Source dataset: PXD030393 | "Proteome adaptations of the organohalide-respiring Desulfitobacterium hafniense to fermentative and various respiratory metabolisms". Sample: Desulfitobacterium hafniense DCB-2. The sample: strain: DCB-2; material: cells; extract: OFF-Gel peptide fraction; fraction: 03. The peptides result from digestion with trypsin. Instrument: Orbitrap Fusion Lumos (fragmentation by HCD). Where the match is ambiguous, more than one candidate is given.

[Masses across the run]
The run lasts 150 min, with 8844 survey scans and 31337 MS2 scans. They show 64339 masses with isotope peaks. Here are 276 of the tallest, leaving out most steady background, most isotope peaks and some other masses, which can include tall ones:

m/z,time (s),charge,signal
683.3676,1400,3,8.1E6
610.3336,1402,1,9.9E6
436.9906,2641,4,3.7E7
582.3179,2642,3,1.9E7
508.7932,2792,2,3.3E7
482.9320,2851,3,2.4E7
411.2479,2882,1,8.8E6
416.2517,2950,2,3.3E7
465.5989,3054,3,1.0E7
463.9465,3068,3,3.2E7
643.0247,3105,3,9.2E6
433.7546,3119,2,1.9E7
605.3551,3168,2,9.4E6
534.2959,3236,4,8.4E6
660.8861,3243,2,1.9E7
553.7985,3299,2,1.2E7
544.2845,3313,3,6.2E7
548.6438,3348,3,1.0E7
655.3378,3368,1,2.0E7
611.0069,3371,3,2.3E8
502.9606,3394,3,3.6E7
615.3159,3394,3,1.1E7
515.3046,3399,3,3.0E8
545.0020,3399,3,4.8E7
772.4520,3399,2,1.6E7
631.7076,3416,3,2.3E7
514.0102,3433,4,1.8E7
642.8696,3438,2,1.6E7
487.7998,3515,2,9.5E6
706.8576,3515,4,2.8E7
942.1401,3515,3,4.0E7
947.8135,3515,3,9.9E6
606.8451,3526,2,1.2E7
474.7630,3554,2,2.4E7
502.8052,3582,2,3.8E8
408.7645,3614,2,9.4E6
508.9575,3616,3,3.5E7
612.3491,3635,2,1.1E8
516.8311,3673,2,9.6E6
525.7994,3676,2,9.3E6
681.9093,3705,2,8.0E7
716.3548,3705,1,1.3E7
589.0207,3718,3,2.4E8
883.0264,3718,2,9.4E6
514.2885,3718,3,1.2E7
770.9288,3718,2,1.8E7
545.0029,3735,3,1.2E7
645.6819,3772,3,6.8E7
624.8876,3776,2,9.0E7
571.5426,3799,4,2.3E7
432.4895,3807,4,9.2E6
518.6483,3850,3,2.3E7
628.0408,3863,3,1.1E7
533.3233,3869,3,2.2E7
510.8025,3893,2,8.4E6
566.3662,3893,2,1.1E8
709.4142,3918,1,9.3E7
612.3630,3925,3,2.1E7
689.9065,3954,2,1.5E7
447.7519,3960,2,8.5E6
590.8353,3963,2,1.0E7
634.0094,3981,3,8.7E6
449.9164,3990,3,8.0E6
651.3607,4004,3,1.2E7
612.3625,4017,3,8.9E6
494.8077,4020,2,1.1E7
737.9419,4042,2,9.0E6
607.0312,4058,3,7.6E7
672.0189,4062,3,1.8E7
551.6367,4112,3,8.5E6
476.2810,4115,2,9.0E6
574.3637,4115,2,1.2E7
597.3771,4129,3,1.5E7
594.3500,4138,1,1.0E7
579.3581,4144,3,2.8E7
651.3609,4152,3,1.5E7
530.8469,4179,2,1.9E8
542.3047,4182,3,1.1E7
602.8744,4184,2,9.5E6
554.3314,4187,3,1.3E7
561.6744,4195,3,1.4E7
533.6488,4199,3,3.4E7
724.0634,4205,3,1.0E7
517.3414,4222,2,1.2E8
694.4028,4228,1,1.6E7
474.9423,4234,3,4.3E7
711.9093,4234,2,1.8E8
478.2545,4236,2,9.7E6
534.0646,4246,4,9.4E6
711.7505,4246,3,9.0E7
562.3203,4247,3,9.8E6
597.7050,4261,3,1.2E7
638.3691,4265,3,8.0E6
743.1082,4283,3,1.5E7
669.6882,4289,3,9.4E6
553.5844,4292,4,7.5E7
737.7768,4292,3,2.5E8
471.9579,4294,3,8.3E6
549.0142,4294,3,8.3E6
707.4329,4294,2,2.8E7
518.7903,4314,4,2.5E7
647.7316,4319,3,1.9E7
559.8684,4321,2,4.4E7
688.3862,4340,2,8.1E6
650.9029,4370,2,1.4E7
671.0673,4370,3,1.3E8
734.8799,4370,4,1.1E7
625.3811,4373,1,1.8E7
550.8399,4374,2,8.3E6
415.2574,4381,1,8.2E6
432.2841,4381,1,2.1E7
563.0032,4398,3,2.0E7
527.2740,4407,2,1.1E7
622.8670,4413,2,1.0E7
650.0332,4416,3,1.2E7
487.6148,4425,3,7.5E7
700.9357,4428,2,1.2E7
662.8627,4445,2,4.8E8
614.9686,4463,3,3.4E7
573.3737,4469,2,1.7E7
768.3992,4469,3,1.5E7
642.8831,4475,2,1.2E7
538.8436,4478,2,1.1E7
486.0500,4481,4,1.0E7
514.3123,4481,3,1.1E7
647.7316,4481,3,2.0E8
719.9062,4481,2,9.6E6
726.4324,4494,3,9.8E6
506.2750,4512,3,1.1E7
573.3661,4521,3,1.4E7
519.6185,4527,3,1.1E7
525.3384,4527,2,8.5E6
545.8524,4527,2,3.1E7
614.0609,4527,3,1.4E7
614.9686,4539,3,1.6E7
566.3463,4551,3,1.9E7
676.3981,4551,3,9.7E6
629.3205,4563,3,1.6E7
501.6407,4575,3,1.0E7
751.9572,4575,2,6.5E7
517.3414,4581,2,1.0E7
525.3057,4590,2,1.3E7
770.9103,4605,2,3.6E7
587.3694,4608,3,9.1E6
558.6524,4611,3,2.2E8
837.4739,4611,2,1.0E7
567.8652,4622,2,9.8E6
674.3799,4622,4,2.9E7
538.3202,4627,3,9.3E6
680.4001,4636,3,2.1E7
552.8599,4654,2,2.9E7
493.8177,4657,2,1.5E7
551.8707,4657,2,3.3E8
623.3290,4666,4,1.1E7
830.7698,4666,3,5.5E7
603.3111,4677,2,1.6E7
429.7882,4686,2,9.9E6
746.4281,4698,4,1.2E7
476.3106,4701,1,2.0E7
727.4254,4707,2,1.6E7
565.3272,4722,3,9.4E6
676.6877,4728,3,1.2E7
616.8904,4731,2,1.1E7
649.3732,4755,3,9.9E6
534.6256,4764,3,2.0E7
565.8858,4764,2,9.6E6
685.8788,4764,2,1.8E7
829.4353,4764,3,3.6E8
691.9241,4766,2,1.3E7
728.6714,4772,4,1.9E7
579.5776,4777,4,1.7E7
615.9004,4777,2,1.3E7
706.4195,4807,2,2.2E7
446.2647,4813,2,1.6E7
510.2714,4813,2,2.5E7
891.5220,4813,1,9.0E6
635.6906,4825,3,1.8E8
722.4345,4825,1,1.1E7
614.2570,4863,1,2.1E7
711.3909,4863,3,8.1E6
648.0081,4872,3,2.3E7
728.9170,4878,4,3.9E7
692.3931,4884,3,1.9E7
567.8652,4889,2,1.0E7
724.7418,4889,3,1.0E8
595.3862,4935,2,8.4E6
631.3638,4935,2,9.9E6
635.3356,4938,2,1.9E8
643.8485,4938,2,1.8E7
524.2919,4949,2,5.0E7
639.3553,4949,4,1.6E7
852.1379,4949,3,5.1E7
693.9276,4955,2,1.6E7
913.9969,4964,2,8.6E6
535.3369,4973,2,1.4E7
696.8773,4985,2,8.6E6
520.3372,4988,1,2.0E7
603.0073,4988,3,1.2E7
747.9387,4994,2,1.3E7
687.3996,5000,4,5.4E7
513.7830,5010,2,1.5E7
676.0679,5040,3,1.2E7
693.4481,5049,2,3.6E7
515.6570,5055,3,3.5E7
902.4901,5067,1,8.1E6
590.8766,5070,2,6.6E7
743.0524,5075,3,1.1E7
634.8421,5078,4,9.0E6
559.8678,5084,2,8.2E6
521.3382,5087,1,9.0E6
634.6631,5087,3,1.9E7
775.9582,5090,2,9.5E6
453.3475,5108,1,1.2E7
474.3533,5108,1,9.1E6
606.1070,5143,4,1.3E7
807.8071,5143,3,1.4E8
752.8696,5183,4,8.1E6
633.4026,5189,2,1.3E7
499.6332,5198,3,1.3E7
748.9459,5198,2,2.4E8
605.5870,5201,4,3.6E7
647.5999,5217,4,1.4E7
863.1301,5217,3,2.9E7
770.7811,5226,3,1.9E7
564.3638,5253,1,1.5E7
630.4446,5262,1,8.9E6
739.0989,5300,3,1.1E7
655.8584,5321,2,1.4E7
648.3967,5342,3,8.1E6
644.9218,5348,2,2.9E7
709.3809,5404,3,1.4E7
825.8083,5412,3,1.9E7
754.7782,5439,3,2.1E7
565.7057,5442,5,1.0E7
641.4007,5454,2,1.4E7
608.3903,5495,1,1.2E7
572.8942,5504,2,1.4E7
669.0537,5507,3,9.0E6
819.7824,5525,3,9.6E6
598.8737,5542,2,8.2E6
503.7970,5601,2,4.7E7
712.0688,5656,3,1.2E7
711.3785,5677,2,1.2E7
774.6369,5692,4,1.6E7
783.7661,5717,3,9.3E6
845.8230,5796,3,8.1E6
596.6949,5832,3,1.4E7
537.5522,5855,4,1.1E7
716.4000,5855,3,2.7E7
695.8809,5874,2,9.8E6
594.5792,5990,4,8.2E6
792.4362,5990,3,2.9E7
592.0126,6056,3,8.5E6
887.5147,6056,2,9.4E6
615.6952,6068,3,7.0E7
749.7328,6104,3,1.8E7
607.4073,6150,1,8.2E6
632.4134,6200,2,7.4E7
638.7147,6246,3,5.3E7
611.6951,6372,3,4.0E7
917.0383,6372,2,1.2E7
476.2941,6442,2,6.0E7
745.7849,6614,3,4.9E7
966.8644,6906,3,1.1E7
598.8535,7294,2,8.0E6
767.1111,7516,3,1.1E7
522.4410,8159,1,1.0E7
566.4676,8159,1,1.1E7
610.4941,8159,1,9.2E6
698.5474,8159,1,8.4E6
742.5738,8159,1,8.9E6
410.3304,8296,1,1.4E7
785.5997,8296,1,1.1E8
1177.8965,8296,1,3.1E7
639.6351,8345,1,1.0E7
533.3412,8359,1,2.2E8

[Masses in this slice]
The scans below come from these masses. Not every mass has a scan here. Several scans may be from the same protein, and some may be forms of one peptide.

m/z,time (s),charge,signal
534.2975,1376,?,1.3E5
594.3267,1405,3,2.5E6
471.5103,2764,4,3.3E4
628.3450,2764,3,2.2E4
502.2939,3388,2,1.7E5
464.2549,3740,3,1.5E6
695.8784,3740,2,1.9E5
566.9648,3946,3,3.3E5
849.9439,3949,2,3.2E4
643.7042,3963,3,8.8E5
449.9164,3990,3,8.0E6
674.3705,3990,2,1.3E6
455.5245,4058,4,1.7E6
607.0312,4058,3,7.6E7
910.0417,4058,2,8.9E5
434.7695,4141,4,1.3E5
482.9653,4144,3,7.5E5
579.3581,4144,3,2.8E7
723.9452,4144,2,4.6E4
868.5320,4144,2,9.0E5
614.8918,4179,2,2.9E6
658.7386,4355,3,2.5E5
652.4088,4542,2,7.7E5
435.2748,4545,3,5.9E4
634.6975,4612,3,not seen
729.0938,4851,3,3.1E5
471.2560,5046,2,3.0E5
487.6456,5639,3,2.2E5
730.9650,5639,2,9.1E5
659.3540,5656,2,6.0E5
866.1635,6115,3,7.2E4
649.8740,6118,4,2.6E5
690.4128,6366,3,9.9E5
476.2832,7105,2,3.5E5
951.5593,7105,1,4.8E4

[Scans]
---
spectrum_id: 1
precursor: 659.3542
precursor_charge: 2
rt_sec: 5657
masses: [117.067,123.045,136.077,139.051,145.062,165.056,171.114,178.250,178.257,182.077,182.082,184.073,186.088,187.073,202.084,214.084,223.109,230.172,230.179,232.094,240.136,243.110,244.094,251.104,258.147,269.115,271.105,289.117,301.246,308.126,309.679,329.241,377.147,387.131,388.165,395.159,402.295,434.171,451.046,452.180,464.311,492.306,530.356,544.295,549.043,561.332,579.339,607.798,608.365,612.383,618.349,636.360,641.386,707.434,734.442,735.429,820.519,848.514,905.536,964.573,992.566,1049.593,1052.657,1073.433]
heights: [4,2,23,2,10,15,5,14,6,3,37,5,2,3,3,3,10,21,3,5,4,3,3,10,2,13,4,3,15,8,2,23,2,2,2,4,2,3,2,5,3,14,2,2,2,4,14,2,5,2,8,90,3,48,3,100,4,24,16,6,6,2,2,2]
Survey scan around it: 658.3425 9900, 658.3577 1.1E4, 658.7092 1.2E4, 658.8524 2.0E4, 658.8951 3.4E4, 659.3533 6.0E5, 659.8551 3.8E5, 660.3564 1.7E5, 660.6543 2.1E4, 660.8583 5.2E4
Best hit: (+229.16)-VYSGVLGSGSY
Confidence: 99%
Protein: Elongation factor G (fusA, B8G1W3)
Labelled peaks:
117.067,internal SG-CO
136.077,imm Y
145.062,internal SG
171.114,internal LG
182.082,y1+
184.073,internal GSG-H2O
202.084,internal GSG
214.084,internal SGS-H2O
230.172,tag ion
232.094,internal SGS
240.136,internal LGS-H2O
251.104,y2-H2O+
258.147,internal LGS
269.115,y2+
289.117,internal GSGS
301.246,a1+
308.126,y3-H2O+
329.241,b1+
395.159,y4-H2O+
452.180,y5-H2O+
464.311,a2+
492.306,b2+
561.332,b3-H2O+
579.339,b3+
608.365,a4+
618.349,b4-H2O+
636.360,b4+
707.434,a5+
735.429,b5+
820.519,a6+
848.514,b6+
905.536,b7+
964.573,a8+
992.566,b8+
1049.593,b9+

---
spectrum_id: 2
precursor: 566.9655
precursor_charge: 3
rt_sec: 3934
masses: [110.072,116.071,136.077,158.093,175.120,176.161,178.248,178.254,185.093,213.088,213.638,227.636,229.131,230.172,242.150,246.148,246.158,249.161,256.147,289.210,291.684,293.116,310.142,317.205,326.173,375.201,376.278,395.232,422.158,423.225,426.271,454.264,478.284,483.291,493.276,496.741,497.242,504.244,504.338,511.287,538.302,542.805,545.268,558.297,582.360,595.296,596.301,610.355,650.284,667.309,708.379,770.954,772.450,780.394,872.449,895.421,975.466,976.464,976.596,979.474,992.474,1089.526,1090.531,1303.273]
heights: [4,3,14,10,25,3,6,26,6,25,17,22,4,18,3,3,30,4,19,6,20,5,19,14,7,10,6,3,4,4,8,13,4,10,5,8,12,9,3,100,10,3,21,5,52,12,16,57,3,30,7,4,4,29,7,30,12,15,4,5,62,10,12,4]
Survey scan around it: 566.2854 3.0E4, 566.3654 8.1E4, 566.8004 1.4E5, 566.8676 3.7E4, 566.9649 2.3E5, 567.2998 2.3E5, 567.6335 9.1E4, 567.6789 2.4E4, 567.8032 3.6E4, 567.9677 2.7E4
Best hit: (+229.16)-SHGVPPDIYEEAR
Confidence: 99%
Protein: 4-hydroxy-3-methylbut-2-enyl diphosphate reductase (ispH, B8G2Q3)
Labelled peaks:
110.072,imm H
136.077,imm Y
158.093,y1-NH3+
175.120,y1+
185.093,internal PD-CO
213.088,internal PD
227.636,b2++
229.131,y2-NH3+
230.172,tag ion
246.158,y2+
256.147,b3++
289.210,a1+
293.116,internal YE
310.142,internal PPD
317.205,b1+
326.173,internal PDI
375.201,y3+
422.158,internal YEE
423.225,internal PPDI
426.271,a2+
454.264,b2+
483.291,a3+
493.276,b3-H2O+
496.741,y8++
504.244,y4+
511.287,b3+
545.268,y9++
582.360,a4+
610.355,b4+
650.284,y5-NH3+
667.309,y5+
780.394,y6+
895.421,y7+
992.474,y8+
1089.526,y9+
1090.531,y9+ M+1

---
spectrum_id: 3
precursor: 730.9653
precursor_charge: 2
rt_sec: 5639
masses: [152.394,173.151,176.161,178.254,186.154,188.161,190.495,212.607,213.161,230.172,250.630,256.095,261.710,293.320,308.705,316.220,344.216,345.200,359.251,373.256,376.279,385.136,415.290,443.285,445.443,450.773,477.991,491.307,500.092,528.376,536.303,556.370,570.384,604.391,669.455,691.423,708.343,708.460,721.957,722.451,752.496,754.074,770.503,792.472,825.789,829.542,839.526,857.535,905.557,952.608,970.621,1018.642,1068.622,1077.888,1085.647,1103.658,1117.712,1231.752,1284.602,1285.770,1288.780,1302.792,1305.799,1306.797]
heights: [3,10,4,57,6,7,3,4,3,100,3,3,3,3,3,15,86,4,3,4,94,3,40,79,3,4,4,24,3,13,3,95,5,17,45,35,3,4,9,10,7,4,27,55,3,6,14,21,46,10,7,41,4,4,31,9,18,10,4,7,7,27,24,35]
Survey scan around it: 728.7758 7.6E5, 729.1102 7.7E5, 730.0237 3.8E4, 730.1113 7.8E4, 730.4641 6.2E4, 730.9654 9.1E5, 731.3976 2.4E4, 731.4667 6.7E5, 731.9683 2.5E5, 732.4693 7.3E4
Best hit: (+229.16)-NVLLTSIDK(+229.16)
Confidence: 99%
Protein: NADH-quinone oxidoreductase subunit B (nuoB, B8FRK6)
Labelled peaks:
213.161,internal VL
230.172,tag ion
316.220,a1+
344.216,b1+
359.251,y1-NH3+
376.279,y1+
415.290,a2+
443.285,b2+
491.307,y2+
528.376,a3+
556.370,b3+
604.391,y3+
669.455,b4+
691.423,y4+
721.957,prec-H2O++
722.451,prec-NH3++
752.496,b5-H2O+
770.503,b5+
792.472,y5+
829.542,a6+
839.526,b6-H2O+
857.535,b6+
905.557,y6+
952.608,b7-H2O+
970.621,b7+
1018.642,y7+
1068.622,b8-NH3+
1085.647,b8+
1117.712,y8+

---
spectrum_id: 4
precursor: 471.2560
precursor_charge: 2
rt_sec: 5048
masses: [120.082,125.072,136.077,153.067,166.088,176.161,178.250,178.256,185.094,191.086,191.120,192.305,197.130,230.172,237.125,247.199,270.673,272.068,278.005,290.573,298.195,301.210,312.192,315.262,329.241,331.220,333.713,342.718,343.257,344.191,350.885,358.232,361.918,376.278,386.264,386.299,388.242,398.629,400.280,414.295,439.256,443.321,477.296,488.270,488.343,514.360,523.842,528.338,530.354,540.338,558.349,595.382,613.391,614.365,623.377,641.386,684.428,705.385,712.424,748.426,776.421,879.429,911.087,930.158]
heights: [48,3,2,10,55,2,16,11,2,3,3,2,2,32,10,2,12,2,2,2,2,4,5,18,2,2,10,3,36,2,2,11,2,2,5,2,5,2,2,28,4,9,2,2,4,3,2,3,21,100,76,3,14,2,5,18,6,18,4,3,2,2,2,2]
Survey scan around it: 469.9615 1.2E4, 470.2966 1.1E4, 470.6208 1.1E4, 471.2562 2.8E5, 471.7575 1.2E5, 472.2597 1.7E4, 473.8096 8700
Best hit: (+229.16)-IAGSM(+15.99)AF
Confidence: 95%
Protein: Elongation factor G (fusA, B8G1W3)
Labelled peaks:
120.082,imm F
166.088,y1+
230.172,tag ion
237.125,y2+
315.262,a1+
343.257,b1+
386.299,a2+
414.295,b2+
439.256,prec-CH4SO++
443.321,a3+
530.354,a4+
540.338,b4-H2O+
558.349,b4+
641.386,b5-CH4SO+
705.385,b5+
712.424,b6-CH4SO+
748.426,a6+
776.421,b6+

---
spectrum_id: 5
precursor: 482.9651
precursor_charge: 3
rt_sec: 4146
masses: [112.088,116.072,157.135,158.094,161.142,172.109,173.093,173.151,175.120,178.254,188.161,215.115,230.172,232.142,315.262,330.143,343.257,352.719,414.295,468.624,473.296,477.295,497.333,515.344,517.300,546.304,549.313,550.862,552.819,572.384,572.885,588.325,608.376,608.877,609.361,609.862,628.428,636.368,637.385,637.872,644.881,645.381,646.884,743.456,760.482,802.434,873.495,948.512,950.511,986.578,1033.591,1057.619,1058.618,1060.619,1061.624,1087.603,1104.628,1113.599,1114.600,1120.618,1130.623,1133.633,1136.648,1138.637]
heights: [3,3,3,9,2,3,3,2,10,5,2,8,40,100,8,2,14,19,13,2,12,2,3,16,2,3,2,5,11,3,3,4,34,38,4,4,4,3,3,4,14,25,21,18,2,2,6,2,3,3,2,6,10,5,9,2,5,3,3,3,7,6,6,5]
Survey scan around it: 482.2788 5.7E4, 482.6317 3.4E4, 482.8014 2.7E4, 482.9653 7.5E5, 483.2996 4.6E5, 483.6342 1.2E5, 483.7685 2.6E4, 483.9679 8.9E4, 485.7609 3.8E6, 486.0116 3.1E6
Best hit: (+229.16)-IATLDK(+229.16)DGR
Confidence: 99%
Protein: DNA-directed RNA polymerase subunit alpha (rpoA, B8G1Z4)
Labelled peaks:
112.088,imm R-NH3
158.094,y1-NH3+
173.093,internal AT
175.120,y1+
215.115,y2-NH3+
230.172,tag ion
232.142,y2+
315.262,a1+
330.143,y3-NH3+
343.257,b1+
352.719,y4++
414.295,b2+
473.296,internal DK(+229.16)
497.333,b3-H2O+
515.344,b3+
517.300,y7++
550.862,b6++
552.819,y8++
588.325,internal DK(+229.16)D
608.376,b7++
608.877,b7++ M+1
628.428,b4+
743.456,b5+
802.434,y5-NH3+
1033.591,y7+
1087.603,y8-NH3+
1104.628,y8+

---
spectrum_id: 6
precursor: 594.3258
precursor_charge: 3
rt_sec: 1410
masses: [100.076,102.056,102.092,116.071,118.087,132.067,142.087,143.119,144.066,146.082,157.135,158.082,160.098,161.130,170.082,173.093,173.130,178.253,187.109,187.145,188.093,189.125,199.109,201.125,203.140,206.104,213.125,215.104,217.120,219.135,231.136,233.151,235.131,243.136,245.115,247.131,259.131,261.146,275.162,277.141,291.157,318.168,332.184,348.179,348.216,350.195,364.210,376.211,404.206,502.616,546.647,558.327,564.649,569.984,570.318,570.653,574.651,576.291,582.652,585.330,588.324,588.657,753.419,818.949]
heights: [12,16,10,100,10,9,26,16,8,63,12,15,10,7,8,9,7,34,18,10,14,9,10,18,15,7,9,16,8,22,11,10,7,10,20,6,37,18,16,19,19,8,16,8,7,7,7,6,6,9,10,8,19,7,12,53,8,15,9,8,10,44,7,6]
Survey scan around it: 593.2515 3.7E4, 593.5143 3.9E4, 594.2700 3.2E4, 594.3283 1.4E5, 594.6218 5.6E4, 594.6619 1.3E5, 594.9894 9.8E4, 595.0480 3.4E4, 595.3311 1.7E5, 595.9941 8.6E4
Best hit: no reliable match

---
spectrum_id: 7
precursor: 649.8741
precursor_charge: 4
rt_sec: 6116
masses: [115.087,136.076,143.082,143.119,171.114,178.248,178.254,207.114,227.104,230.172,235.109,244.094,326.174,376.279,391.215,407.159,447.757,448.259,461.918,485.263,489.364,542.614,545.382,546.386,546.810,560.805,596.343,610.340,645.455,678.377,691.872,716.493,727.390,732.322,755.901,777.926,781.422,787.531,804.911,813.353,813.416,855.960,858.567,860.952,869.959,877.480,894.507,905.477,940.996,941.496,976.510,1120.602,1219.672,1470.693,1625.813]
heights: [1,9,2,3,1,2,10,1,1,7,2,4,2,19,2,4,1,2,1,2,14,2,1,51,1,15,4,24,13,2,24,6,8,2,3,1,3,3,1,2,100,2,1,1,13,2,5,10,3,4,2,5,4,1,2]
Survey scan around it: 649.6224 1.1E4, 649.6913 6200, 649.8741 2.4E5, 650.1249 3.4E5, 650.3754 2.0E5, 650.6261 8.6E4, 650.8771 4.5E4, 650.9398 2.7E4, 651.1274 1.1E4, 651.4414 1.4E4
Best hit: (+229.16)-HREEIPEVYAGDIAAAVGLK(+229.16)
Confidence: 99%
Protein: Elongation factor G (fusA, B8G1W3)
Labelled peaks:
115.087,internal AA-CO
136.076,imm Y
143.082,internal AA
143.119,internal AV-CO
171.114,internal AV
207.114,internal YA-CO
227.104,internal PE
230.172,tag ion
235.109,internal YA
244.094,internal AGD
326.174,internal PEV
376.279,y1+
391.215,b4++
407.159,internal YAGD
447.757,b5++
485.263,b10+++
489.364,y2+
542.614,b12+++
546.386,y3+
560.805,b7++
610.340,b8++
645.455,y4+
691.872,b9++
716.493,y5+
727.390,b10++
755.901,b11++
781.422,b4+
787.531,y6+
813.416,b12++
858.567,y7+
860.952,b13-H2O++
869.959,b13++
877.480,b5-NH3+
894.507,b5+
905.477,b14++
940.996,b15++
941.496,b15++ M+1
976.510,b16++
1120.602,b7+
1219.672,b8+
1625.813,b12+

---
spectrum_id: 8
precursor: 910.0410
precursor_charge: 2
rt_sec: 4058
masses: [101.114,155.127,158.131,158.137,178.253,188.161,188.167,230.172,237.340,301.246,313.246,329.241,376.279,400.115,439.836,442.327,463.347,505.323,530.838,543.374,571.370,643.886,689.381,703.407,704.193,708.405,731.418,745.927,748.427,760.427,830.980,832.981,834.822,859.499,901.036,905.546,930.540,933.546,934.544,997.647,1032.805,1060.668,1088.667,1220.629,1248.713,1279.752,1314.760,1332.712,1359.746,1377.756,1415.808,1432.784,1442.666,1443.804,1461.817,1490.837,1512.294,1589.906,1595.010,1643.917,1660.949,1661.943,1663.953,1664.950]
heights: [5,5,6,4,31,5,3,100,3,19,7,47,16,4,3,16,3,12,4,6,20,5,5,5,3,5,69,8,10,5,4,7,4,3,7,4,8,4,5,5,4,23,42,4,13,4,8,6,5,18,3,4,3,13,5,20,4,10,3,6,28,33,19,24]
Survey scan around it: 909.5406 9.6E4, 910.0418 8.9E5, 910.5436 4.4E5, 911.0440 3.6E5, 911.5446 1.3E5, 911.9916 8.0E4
Best hit: (+229.16)-VIEC(+57.02)K(+229.16)PEEK(+229.16)
Confidence: 98%
Protein: 4-hydroxy-3-methylbut-2-enyl diphosphate reductase (ispH, B8G2Q3)
Labelled peaks:
230.172,tag ion
301.246,a1+
329.241,b1+
376.279,y1+
442.327,b2+
505.323,y2+
543.374,a3+
571.370,b3+
689.381,y7++
731.418,y4+
745.927,y8++
760.427,internal IEC(+57.02)K(+229.16)
901.036,prec-H2O++
1060.668,a5+
1088.667,b5+
1248.713,y6+
1314.760,b7+
1359.746,y7-H2O+
1377.756,y7+
1415.808,a8+
1443.804,b8+
1490.837,y8+

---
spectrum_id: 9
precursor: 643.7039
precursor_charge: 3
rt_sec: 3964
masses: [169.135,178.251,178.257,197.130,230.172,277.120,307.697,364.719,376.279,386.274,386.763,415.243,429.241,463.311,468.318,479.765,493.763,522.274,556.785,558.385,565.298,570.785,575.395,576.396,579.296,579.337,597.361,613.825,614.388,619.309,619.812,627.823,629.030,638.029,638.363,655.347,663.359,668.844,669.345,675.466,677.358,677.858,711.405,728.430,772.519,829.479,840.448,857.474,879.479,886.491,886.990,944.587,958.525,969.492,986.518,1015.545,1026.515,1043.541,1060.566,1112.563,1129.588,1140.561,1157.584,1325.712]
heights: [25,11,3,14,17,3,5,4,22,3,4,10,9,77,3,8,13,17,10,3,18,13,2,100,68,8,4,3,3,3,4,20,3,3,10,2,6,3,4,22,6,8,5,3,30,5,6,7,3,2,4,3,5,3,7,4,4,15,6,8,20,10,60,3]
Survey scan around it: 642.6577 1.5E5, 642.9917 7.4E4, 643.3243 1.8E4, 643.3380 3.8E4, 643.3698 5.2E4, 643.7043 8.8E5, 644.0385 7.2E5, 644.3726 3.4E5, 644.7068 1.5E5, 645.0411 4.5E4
Best hit: (+229.16)-RVENEEGNPVLSK(+229.16)
Confidence: 99%
Protein: 4-hydroxy-3-methylbut-2-enyl diphosphate reductase (ispH, B8G2Q3)
Labelled peaks:
169.135,internal PV-CO
197.130,internal PV
230.172,tag ion
307.697,b3++
364.719,b4++
376.279,y1+
386.274,b1+
386.763,y5++
429.241,b5++
463.311,y2+
468.318,b2-NH3+
493.763,b6++
522.274,b7++
558.385,y3-H2O+
570.785,b8-NH3++
576.396,y3+
579.296,b8++
597.361,b3-NH3+
614.388,b3+
619.309,b9-NH3++
619.812,b9-NH3++ M+1
627.823,b9++
638.029,prec-NH3+++
668.844,b10-NH3++
669.345,b10-NH3++ M+1
675.466,y4+
677.358,b10++
677.858,b10++ M+1
711.405,b4-NH3+
728.430,b4+
772.519,y5+
829.479,a5+
840.448,b5-NH3+
857.474,b5+
958.525,a6+
969.492,b6-NH3+
986.518,b6+
1015.545,a7+
1026.515,b7-NH3+
1043.541,b7+
1129.588,a8+
1140.561,b8-NH3+
1157.584,b8+

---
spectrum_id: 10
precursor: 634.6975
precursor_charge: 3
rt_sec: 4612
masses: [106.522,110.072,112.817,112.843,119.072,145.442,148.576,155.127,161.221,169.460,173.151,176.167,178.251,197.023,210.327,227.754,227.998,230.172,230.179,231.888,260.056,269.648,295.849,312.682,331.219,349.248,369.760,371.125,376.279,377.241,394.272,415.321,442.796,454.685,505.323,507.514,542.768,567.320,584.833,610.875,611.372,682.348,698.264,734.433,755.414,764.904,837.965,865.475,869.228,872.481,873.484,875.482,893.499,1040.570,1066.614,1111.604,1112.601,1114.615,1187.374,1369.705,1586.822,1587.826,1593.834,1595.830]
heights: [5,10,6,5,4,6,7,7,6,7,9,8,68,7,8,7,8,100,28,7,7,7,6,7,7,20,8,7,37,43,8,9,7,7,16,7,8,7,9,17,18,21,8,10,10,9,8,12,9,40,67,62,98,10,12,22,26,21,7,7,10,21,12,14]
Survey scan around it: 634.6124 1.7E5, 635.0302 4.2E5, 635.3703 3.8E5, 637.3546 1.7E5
Best hit: (+229.16)-FW(+3.99)DK(+229.16)ETQEK(+229.16)
Confidence: 90%
Protein: Phosphoribosylaminoimidazole-succinocarboxamide synthase (purC, B8FP01)
Labelled peaks:
230.172,tag ion
349.248,a1+
376.279,y1+
377.241,b1+
505.323,y2+
567.320,b2+
584.833,b5++
610.875,y6++
611.372,y6++ M+1
682.348,b3+
734.433,y4+

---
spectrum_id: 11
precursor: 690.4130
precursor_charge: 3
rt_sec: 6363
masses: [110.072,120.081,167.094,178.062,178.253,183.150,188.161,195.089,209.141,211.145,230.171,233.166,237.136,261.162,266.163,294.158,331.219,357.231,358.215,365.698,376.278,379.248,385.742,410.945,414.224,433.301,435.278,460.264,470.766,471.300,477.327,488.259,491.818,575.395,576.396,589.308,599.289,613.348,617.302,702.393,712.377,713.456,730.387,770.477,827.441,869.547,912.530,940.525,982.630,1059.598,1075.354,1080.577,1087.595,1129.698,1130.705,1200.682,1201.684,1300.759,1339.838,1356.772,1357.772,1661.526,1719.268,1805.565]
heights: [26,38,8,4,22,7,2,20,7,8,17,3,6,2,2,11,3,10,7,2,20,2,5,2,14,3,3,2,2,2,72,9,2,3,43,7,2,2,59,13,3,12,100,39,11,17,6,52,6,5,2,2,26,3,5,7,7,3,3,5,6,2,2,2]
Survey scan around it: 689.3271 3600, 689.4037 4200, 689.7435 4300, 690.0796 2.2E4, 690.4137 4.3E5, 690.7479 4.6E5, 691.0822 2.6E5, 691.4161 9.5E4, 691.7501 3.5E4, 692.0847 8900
Best hit: (+229.16)-EEEIPIFLVGHVTK(+229.16)
Confidence: 99%
Protein: DNA repair protein RadA (radA, B8G1T4)
Labelled peaks:
110.072,imm H
120.081,imm F
167.094,internal GH-CO
183.150,internal IP-CO
195.089,internal GH
209.141,internal HV-CO
211.145,internal IP
230.171,tag ion
233.166,internal IF-CO
237.136,internal HV
261.162,internal IF
294.158,internal VGH
331.219,a1+
357.231,y4++
358.215,internal PIF
376.278,y1+
385.742,y5++
435.278,y6++
460.264,a2+
471.300,internal IPIF
477.327,y2+
488.259,b2+
491.818,y7++
576.396,y3+
589.308,a3+
599.289,b3-H2O+
617.302,b3+
702.393,a4+
712.377,b4-H2O+
713.456,y4+
730.387,b4+
770.477,y5+
827.441,b5+
869.547,y6+
912.530,a6+
940.525,b6+
982.630,y7+
1059.598,a7+
1087.595,b7+
1129.698,y8+
1200.682,b8+
1201.684,b8+ M+1
1339.838,y10+
1356.772,b10+
1357.772,b10+ M+1

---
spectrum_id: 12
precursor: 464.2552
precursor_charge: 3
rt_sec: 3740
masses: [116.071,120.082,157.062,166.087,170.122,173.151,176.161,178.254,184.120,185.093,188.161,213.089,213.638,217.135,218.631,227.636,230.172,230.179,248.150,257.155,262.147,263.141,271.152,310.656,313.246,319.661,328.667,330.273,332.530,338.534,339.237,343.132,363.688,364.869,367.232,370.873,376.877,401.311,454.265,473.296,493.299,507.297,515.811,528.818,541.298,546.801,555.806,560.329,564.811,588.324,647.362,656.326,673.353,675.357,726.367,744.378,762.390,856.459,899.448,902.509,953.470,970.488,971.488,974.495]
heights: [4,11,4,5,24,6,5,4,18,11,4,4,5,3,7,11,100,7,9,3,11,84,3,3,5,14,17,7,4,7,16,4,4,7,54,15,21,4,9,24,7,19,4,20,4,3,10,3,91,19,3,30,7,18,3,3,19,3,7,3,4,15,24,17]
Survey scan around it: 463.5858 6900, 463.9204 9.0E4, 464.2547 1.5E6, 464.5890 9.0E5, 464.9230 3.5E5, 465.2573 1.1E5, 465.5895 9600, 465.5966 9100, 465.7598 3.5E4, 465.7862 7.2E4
Best hit: (+229.16)-HSSDK(+229.16)DPF
Confidence: 99%
Protein: Elongation factor G (fusA, B8G1W3)
Labelled peaks:
120.082,imm F
166.087,y1+
184.120,b1++
185.093,internal DP-CO
213.089,internal DP
218.631,b2-H2O++
227.636,b2++
230.172,tag ion
262.147,b3-H2O++
263.141,y2+
271.152,b3++
319.661,b4-H2O++
328.667,b4++
339.237,a1+
367.232,b1+
454.265,b2+
473.296,internal DK(+229.16)
507.297,b5++
541.298,b3+
555.806,b6-H2O++
560.329,internal SDK(+229.16)
564.811,b6++
588.324,internal DK(+229.16)D
647.362,internal SSDK(+229.16)
656.326,b4+
675.357,internal SDK(+229.16)D

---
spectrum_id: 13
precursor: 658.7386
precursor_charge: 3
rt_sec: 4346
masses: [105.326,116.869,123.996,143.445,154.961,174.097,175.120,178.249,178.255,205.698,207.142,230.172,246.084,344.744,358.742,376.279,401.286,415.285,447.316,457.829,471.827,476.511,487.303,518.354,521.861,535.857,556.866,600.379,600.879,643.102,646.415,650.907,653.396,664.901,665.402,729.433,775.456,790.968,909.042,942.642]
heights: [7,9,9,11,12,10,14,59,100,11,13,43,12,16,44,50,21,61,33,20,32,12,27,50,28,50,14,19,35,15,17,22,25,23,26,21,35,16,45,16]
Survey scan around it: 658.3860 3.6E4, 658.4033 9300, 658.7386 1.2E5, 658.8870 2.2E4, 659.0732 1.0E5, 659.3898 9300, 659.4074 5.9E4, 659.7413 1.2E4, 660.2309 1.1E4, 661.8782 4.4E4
Best hit: (+229.16)-K(+229.16)EILQEEQAAK(+229.16)
Confidence: 99%
Protein: 4-hydroxy-3-methylbut-2-enyl diphosphate reductase (ispH, B8G2Q3)
Labelled peaks:
230.172,tag ion
358.742,b2++
376.279,y1+
415.285,b3++
447.316,y2+
471.827,b4++
518.354,y3+
535.857,b5++
600.379,b6++
646.415,y4+
664.901,b7++
665.402,b7++ M+1
775.456,y5+
790.968,b10-H2O++
942.642,b4+

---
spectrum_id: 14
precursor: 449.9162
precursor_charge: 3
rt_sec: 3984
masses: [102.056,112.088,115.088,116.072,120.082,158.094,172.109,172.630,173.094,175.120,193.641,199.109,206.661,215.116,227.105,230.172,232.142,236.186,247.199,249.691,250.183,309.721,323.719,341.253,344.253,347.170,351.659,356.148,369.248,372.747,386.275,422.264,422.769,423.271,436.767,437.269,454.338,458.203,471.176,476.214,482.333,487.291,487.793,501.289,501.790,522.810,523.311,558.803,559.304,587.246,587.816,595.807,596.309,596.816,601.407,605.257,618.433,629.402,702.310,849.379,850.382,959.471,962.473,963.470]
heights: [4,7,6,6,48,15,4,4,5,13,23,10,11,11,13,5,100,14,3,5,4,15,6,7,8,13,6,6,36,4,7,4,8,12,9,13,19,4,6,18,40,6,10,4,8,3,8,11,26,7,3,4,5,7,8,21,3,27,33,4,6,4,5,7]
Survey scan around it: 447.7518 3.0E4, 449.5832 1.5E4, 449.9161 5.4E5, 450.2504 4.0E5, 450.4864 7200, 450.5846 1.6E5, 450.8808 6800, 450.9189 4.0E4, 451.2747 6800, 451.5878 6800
Best hit: (+229.16)-RLFPEEDGR
Confidence: 99%
Protein: CRISPR-associated protein, CT1132 family (Dhaf_3938, B8FSG4)
Labelled peaks:
102.056,imm E
112.088,imm R-NH3
120.082,imm F
158.094,y1-NH3+
175.120,y1+
193.641,b1++
199.109,internal PE-CO
215.116,y2-NH3+
227.105,internal PE
230.172,tag ion
232.142,y2+
250.183,b2++
323.719,b3++
347.170,y3+
351.659,y6++
356.148,internal PEE
386.275,b1+
436.767,b5++
458.203,y4-H2O+
471.176,internal PEED
476.214,y4+
482.333,b2-NH3+
501.289,b6++
558.803,b7++
587.246,y5-H2O+
605.257,y5+
618.433,a3+
629.402,b3-NH3+
702.310,y6+
849.379,y7+
962.473,y8+

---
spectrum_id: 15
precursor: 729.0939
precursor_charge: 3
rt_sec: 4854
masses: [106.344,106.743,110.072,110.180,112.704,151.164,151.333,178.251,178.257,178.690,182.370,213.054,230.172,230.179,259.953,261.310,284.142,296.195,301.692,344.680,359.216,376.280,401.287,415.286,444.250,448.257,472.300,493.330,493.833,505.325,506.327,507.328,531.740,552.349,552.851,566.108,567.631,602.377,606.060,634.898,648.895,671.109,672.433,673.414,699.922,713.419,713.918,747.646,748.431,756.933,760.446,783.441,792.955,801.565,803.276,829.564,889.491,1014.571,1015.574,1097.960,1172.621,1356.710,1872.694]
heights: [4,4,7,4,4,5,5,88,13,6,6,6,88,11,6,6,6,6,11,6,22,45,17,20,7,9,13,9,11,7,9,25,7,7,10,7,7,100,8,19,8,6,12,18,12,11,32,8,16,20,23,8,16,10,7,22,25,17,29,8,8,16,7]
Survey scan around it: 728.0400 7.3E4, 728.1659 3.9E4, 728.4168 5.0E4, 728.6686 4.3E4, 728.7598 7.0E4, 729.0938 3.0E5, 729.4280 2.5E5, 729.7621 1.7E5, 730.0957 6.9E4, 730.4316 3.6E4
Best hit: (+229.16)-Q(+0.98)LK(+229.16)PSPWESAPEK(+229.16)
Confidence: 99%
Protein: 4-hydroxy-3-methylbut-2-enyl diphosphate reductase (ispH, B8G2Q3)
Labelled peaks:
230.172,tag ion
284.142,internal PW
301.692,y3++
359.216,b1+
376.280,y1+
415.286,b3++
472.300,b2+
505.325,y2+
507.328,b5++
602.377,y3+
648.895,b7++
673.414,y4+
713.419,b8++
756.933,b9++
760.446,y5+
783.441,b10-H2O++
801.565,a3+
829.564,b3+
889.491,y6+
1172.621,y8+
1356.710,y10+

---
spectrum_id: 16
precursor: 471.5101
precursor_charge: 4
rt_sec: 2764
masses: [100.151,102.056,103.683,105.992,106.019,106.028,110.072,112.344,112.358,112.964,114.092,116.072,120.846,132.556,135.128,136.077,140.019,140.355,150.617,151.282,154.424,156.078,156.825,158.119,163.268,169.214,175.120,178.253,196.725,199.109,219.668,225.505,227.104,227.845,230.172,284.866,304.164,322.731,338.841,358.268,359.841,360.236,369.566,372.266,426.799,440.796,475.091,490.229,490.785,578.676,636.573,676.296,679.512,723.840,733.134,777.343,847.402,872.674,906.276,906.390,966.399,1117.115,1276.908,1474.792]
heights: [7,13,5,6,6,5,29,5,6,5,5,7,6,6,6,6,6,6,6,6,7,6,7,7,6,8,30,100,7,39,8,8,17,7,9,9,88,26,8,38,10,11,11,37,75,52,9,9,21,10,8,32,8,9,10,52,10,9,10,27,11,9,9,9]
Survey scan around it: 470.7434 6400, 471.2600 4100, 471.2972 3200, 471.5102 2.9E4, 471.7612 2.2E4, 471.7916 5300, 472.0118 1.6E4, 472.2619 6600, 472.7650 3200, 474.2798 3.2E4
Best hit: (+229.16)-K(+229.16)GVHPETGEADER
Confidence: 99%
Protein: Elongation factor G (fusA, B8G1W3)
Labelled peaks:
102.056,imm E
110.072,imm H
175.120,y1+
230.172,tag ion
304.164,y2+
322.731,b2++
369.566,b6+++
372.266,b3++
440.796,b4++
490.229,y4+
676.296,y6+
777.343,y7+
906.390,y8+

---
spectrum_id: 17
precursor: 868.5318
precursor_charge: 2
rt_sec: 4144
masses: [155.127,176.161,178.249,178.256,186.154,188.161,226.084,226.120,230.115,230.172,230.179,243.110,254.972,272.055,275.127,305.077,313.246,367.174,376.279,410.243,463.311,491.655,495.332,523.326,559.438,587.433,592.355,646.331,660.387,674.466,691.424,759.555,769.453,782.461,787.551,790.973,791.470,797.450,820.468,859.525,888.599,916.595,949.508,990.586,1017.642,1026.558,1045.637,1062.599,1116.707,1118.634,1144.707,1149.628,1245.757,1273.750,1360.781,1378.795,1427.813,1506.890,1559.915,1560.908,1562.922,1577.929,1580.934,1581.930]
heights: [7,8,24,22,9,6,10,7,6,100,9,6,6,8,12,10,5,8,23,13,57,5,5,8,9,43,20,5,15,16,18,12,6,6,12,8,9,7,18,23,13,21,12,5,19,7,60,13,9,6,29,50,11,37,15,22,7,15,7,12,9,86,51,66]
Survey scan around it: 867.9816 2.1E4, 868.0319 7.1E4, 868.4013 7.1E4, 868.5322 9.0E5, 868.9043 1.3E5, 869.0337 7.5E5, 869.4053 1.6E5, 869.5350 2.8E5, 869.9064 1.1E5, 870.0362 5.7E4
Best hit: (+229.16)-K(+229.16)SLEEVESK(+229.16)
Confidence: 99%
Protein: DNA-directed RNA polymerase subunit alpha (rpoA, B8G1Z4)
Labelled peaks:
230.172,tag ion
376.279,y1+
463.311,y2+
523.326,b5++
559.438,a1+
587.433,b1+
592.355,y3+
674.466,b2+
691.424,y4+
759.555,a3+
787.551,b3+
820.468,y5+
859.525,prec-H2O++
888.599,a4+
916.595,b4+
949.508,y6+
1017.642,a5+
1045.637,b5+
1062.599,y7+
1116.707,a6+
1144.707,b6+
1149.628,y8+
1245.757,a7+
1273.750,b7+
1360.781,b8+

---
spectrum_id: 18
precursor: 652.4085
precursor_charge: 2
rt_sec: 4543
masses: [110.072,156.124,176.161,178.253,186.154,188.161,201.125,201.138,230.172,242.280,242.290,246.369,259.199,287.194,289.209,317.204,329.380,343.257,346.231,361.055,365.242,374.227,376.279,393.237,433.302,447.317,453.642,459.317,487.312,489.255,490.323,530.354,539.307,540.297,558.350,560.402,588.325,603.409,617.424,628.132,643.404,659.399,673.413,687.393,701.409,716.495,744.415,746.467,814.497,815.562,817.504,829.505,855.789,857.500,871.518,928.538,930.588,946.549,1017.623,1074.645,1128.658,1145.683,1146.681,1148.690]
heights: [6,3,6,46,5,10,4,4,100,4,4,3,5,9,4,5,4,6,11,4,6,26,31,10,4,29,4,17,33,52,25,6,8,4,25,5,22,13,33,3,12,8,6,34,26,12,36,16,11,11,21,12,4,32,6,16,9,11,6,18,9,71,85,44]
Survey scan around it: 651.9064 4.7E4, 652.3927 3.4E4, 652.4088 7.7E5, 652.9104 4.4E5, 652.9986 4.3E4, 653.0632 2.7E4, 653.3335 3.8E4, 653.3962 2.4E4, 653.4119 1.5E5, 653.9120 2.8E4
Best hit: (+229.16)-GSLAEGIAK(+229.16)
Confidence: 99%
Protein: CRISPR-associated protein, CT1132 family (Dhaf_3938, B8FSG4)
Labelled peaks:
230.172,tag ion
259.199,a1+
287.194,b1+
346.231,a2+
374.227,b2+
376.279,y1+
447.317,y2+
459.317,a3+
487.312,b3+
530.354,a4+
558.350,b4+
560.402,y3+
617.424,y4+
643.404,prec-H2O++
659.399,a5+
687.393,b5+
744.415,b6+
746.467,y5+
817.504,y6+
829.505,a7+
857.500,b7+
928.538,b8+
930.588,y7+
1017.623,y8+

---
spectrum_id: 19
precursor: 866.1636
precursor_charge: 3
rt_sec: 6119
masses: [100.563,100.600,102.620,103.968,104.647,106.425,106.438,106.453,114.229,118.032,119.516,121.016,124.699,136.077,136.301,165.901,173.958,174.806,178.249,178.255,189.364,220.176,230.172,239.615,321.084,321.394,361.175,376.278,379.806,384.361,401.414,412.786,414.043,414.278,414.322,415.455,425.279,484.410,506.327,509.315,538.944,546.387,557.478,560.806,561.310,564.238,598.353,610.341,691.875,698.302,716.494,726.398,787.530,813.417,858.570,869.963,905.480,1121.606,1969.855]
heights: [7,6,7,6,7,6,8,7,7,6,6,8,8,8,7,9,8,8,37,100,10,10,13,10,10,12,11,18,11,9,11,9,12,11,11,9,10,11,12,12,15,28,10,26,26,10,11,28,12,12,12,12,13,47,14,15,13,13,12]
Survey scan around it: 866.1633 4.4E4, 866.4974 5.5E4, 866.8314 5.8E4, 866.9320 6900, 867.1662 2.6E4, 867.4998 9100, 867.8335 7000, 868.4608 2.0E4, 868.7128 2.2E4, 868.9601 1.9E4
Same neutral mass as scan 7, in a different charge state and at about the same time. Shared peaks include that scan's b12++, b13++, b14++, y1+, y3+, y5+, y6+ and y7+.
Best hit: (+229.16)-HREEIPEVYAGDIAAAVGLK(+229.16)
Confidence: 90%
Protein: Elongation factor G (fusA, B8G1W3)
Labelled peaks:
136.077,imm Y
230.172,tag ion
376.278,y1+
546.387,y3+
560.806,b7++
561.310,b7++ M+1
610.341,b8++
691.875,b9++
716.494,y5+
787.530,y6+
813.417,b12++
858.570,y7+
869.963,b13++
905.480,b14++

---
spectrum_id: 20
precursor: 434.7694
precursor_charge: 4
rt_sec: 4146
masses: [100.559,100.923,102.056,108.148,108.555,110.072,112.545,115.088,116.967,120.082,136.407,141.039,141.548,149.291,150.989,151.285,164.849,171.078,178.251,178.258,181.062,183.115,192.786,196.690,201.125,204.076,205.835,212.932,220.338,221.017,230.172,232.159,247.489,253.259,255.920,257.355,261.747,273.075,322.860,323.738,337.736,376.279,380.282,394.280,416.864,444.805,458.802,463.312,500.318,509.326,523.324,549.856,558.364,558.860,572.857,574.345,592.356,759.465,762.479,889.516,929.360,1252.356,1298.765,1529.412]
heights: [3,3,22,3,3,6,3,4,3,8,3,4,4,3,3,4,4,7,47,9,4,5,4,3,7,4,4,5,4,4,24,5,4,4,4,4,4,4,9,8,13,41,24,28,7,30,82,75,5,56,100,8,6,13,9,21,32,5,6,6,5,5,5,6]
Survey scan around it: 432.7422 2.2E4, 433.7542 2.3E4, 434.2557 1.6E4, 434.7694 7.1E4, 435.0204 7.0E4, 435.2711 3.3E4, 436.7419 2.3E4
The same neutral mass as scan 17, in a different charge state and at about the same time. Recurring here: that scan's b5++, y1+, y2+ and y3+.
Best hit: (+229.16)-K(+229.16)SLEEVESK(+229.16)
Confidence: 99%
Protein: DNA-directed RNA polymerase subunit alpha (rpoA, B8G1Z4)
Labelled peaks:
102.056,imm E
183.115,internal SL-H2O
201.125,internal SL
230.172,tag ion
232.159,y2++
337.736,b2++
376.279,y1+
394.280,b3++
458.802,b4++
463.312,y2+
523.324,b5++
572.857,b6++
574.345,y3-H2O+
592.356,y3+

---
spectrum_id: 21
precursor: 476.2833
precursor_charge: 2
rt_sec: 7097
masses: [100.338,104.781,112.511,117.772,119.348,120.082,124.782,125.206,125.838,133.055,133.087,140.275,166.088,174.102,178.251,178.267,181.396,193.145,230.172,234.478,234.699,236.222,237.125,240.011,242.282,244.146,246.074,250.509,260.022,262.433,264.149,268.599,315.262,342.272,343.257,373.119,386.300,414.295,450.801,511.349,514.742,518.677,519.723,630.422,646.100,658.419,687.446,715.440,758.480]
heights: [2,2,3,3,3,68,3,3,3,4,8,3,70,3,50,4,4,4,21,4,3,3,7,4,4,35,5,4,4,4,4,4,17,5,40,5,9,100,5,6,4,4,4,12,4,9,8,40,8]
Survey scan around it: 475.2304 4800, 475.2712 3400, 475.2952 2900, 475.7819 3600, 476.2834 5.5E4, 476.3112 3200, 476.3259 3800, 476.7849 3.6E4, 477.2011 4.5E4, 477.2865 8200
Best hit: (+229.16)-IAPFGAF
Confidence: 98%
Protein: 4-hydroxy-3-methylbut-2-enyl diphosphate reductase (ispH, B8G2Q3)
Labelled peaks:
120.082,imm F
166.088,y1+
230.172,tag ion
237.125,y2+
315.262,a1+
343.257,b1+
386.300,a2+
414.295,b2+
511.349,b3+
630.422,a4+
658.419,b4+
687.446,a5+
715.440,b5+

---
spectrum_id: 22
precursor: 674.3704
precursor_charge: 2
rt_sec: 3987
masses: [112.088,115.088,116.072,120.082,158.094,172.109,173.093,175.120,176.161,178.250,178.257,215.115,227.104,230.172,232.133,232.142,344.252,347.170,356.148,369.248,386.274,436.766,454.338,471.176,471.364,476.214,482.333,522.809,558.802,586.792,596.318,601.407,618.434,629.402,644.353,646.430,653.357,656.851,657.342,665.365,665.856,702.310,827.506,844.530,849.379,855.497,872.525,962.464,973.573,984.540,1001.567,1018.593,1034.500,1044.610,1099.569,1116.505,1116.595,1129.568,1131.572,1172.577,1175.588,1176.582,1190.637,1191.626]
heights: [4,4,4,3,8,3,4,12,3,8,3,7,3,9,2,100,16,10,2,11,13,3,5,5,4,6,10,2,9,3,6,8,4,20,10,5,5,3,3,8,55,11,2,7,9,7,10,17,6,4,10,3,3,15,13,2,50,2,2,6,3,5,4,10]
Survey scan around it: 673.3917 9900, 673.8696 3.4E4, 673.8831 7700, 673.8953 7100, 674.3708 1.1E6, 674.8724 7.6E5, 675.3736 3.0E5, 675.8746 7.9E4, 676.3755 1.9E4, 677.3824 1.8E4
Same neutral mass as scan 14, at another charge and at about the same time. Recurring here: that scan's b7++, y1+, y2+, y3+, y4+, y6+, y7+ and y8+.
Best hit: (+229.16)-RLFPEEDGR
Confidence: 99%
Protein: CRISPR-associated protein, CT1132 family (Dhaf_3938, B8FSG4)
Labelled peaks:
112.088,imm R-NH3
120.082,imm F
158.094,y1-NH3+
175.120,y1+
215.115,y2-NH3+
227.104,internal PE
230.172,tag ion
232.142,y2+
347.170,y3+
356.148,internal PEE
386.274,b1+
436.766,b5++
471.176,internal PEED
471.364,a2+
476.214,y4+
482.333,b2-NH3+
558.802,b7++
618.434,a3+
629.402,b3-NH3+
646.430,b3+
665.365,prec-H2O++
665.856,prec-NH3++
702.310,y6+
844.530,a5+
849.379,y7+
855.497,b5-NH3+
872.525,b5+
962.464,y8+
973.573,a6+
984.540,b6-NH3+
1001.567,b6+
1099.569,b7-NH3+
1116.595,b7+

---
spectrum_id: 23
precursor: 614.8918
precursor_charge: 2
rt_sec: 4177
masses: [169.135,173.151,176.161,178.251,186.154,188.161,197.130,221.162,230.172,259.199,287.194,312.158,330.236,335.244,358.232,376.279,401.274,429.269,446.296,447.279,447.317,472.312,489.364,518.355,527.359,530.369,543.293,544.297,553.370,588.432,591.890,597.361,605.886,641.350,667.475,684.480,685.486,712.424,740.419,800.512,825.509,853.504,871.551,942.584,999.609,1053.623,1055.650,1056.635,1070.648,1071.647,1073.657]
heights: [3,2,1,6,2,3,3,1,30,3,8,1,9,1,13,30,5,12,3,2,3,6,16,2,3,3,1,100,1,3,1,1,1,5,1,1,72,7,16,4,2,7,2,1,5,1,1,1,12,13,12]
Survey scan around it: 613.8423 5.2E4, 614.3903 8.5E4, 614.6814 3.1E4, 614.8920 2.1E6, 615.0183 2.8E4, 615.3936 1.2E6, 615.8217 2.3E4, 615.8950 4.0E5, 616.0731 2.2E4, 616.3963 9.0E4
Best hit: (+229.16)-GAADPVIK(+229.16)
Confidence: 99%
Protein: Peptide-binding protein (Dhaf_0254, B8G0Q3)
Labelled peaks:
169.135,internal PV-CO
197.130,internal PV
230.172,tag ion
259.199,a1+
287.194,b1+
312.158,internal DPV
330.236,a2+
358.232,b2+
376.279,y1+
401.274,a3+
429.269,b3+
489.364,y2+
544.297,b4+
588.432,y3+
605.886,prec-H2O++
641.350,b5+
667.475,y4-H2O+
685.486,y4+
712.424,a6+
740.419,b6+
800.512,y5+
825.509,a7+
853.504,b7+
871.551,y6+
942.584,y7+

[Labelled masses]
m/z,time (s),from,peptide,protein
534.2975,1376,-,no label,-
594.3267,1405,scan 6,no label,-
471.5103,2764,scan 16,(+229.16)-K(+229.16)GVHPETGEADER,fusA
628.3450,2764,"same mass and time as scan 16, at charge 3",(+229.16)-K(+229.16)GVHPETGEADER,fusA
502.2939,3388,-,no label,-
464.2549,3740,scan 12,(+229.16)-HSSDK(+229.16)DPF,fusA
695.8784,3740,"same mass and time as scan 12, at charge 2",(+229.16)-HSSDK(+229.16)DPF,fusA
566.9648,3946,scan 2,(+229.16)-SHGVPPDIYEEAR,ispH
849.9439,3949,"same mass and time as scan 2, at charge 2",(+229.16)-SHGVPPDIYEEAR,ispH
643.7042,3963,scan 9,(+229.16)-RVENEEGNPVLSK(+229.16),ispH
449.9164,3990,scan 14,(+229.16)-RLFPEEDGR,"CRISPR-associated protein, CT1132 family (B8FSG4)"
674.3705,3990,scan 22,(+229.16)-RLFPEEDGR,"CRISPR-associated protein, CT1132 family (B8FSG4)"
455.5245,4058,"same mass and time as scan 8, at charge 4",(+229.16)-VIEC(+57.02)K(+229.16)PEEK(+229.16),ispH
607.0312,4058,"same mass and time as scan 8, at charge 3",(+229.16)-VIEC(+57.02)K(+229.16)PEEK(+229.16),ispH
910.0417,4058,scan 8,(+229.16)-VIEC(+57.02)K(+229.16)PEEK(+229.16),ispH
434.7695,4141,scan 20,(+229.16)-K(+229.16)SLEEVESK(+229.16),rpoA
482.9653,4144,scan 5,(+229.16)-IATLDK(+229.16)DGR,rpoA
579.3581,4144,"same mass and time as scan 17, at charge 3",(+229.16)-K(+229.16)SLEEVESK(+229.16),rpoA
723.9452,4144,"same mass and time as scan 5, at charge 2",(+229.16)-IATLDK(+229.16)DGR,rpoA
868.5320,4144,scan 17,(+229.16)-K(+229.16)SLEEVESK(+229.16),rpoA
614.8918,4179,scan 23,(+229.16)-GAADPVIK(+229.16),Peptide-binding protein (B8G0Q3)
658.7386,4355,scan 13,(+229.16)-K(+229.16)EILQEEQAAK(+229.16),ispH
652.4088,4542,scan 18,(+229.16)-GSLAEGIAK(+229.16),"CRISPR-associated protein, CT1132 family (B8FSG4)"
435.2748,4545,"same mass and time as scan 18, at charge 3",(+229.16)-GSLAEGIAK(+229.16),"CRISPR-associated protein, CT1132 family (B8FSG4)"
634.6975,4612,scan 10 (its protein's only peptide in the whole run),(+229.16)-FW(+3.99)DK(+229.16)ETQEK(+229.16),purC (rests on one peptide)
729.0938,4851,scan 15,(+229.16)-Q(+0.98)LK(+229.16)PSPWESAPEK(+229.16),ispH
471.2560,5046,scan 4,(+229.16)-IAGSM(+15.99)AF,fusA
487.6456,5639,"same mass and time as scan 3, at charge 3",(+229.16)-NVLLTSIDK(+229.16),nuoB
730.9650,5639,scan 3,(+229.16)-NVLLTSIDK(+229.16),nuoB
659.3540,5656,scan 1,(+229.16)-VYSGVLGSGSY,fusA
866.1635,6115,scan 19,(+229.16)-HREEIPEVYAGDIAAAVGLK(+229.16),fusA
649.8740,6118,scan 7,(+229.16)-HREEIPEVYAGDIAAAVGLK(+229.16),fusA
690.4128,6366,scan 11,(+229.16)-EEEIPIFLVGHVTK(+229.16),radA
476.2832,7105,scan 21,(+229.16)-IAPFGAF,ispH
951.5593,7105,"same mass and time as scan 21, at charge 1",(+229.16)-IAPFGAF,ispH

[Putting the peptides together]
- Scans 1, 4, 7, 12, 16 and 19: 5 peptides of Elongation factor G (fusA, B8G1W3). These scans cover residues 288-308, 329-339, 361-380 and 582-588 of its 692 residues.
- Scans 2, 8, 9, 13, 15 and 21: 6 peptides of 4-hydroxy-3-methylbut-2-enyl diphosphate reductase (ispH, B8G2Q3). These scans cover residues 71-83, 354-366, 450-460, 540-552, 566-572 and 610-618 of its 661 residues.
- Scans 5, 17 and 20: 2 peptides of DNA-directed RNA polymerase subunit alpha (rpoA, B8G1Z4). These scans cover residues 127-135 and 294-302 of its 315 residues.
- Scans 14, 18 and 22: 2 peptides of CRISPR-associated protein, CT1132 family (Dhaf_3938, B8FSG4). These scans cover residues 29-37 and 84-92 of its 316 residues.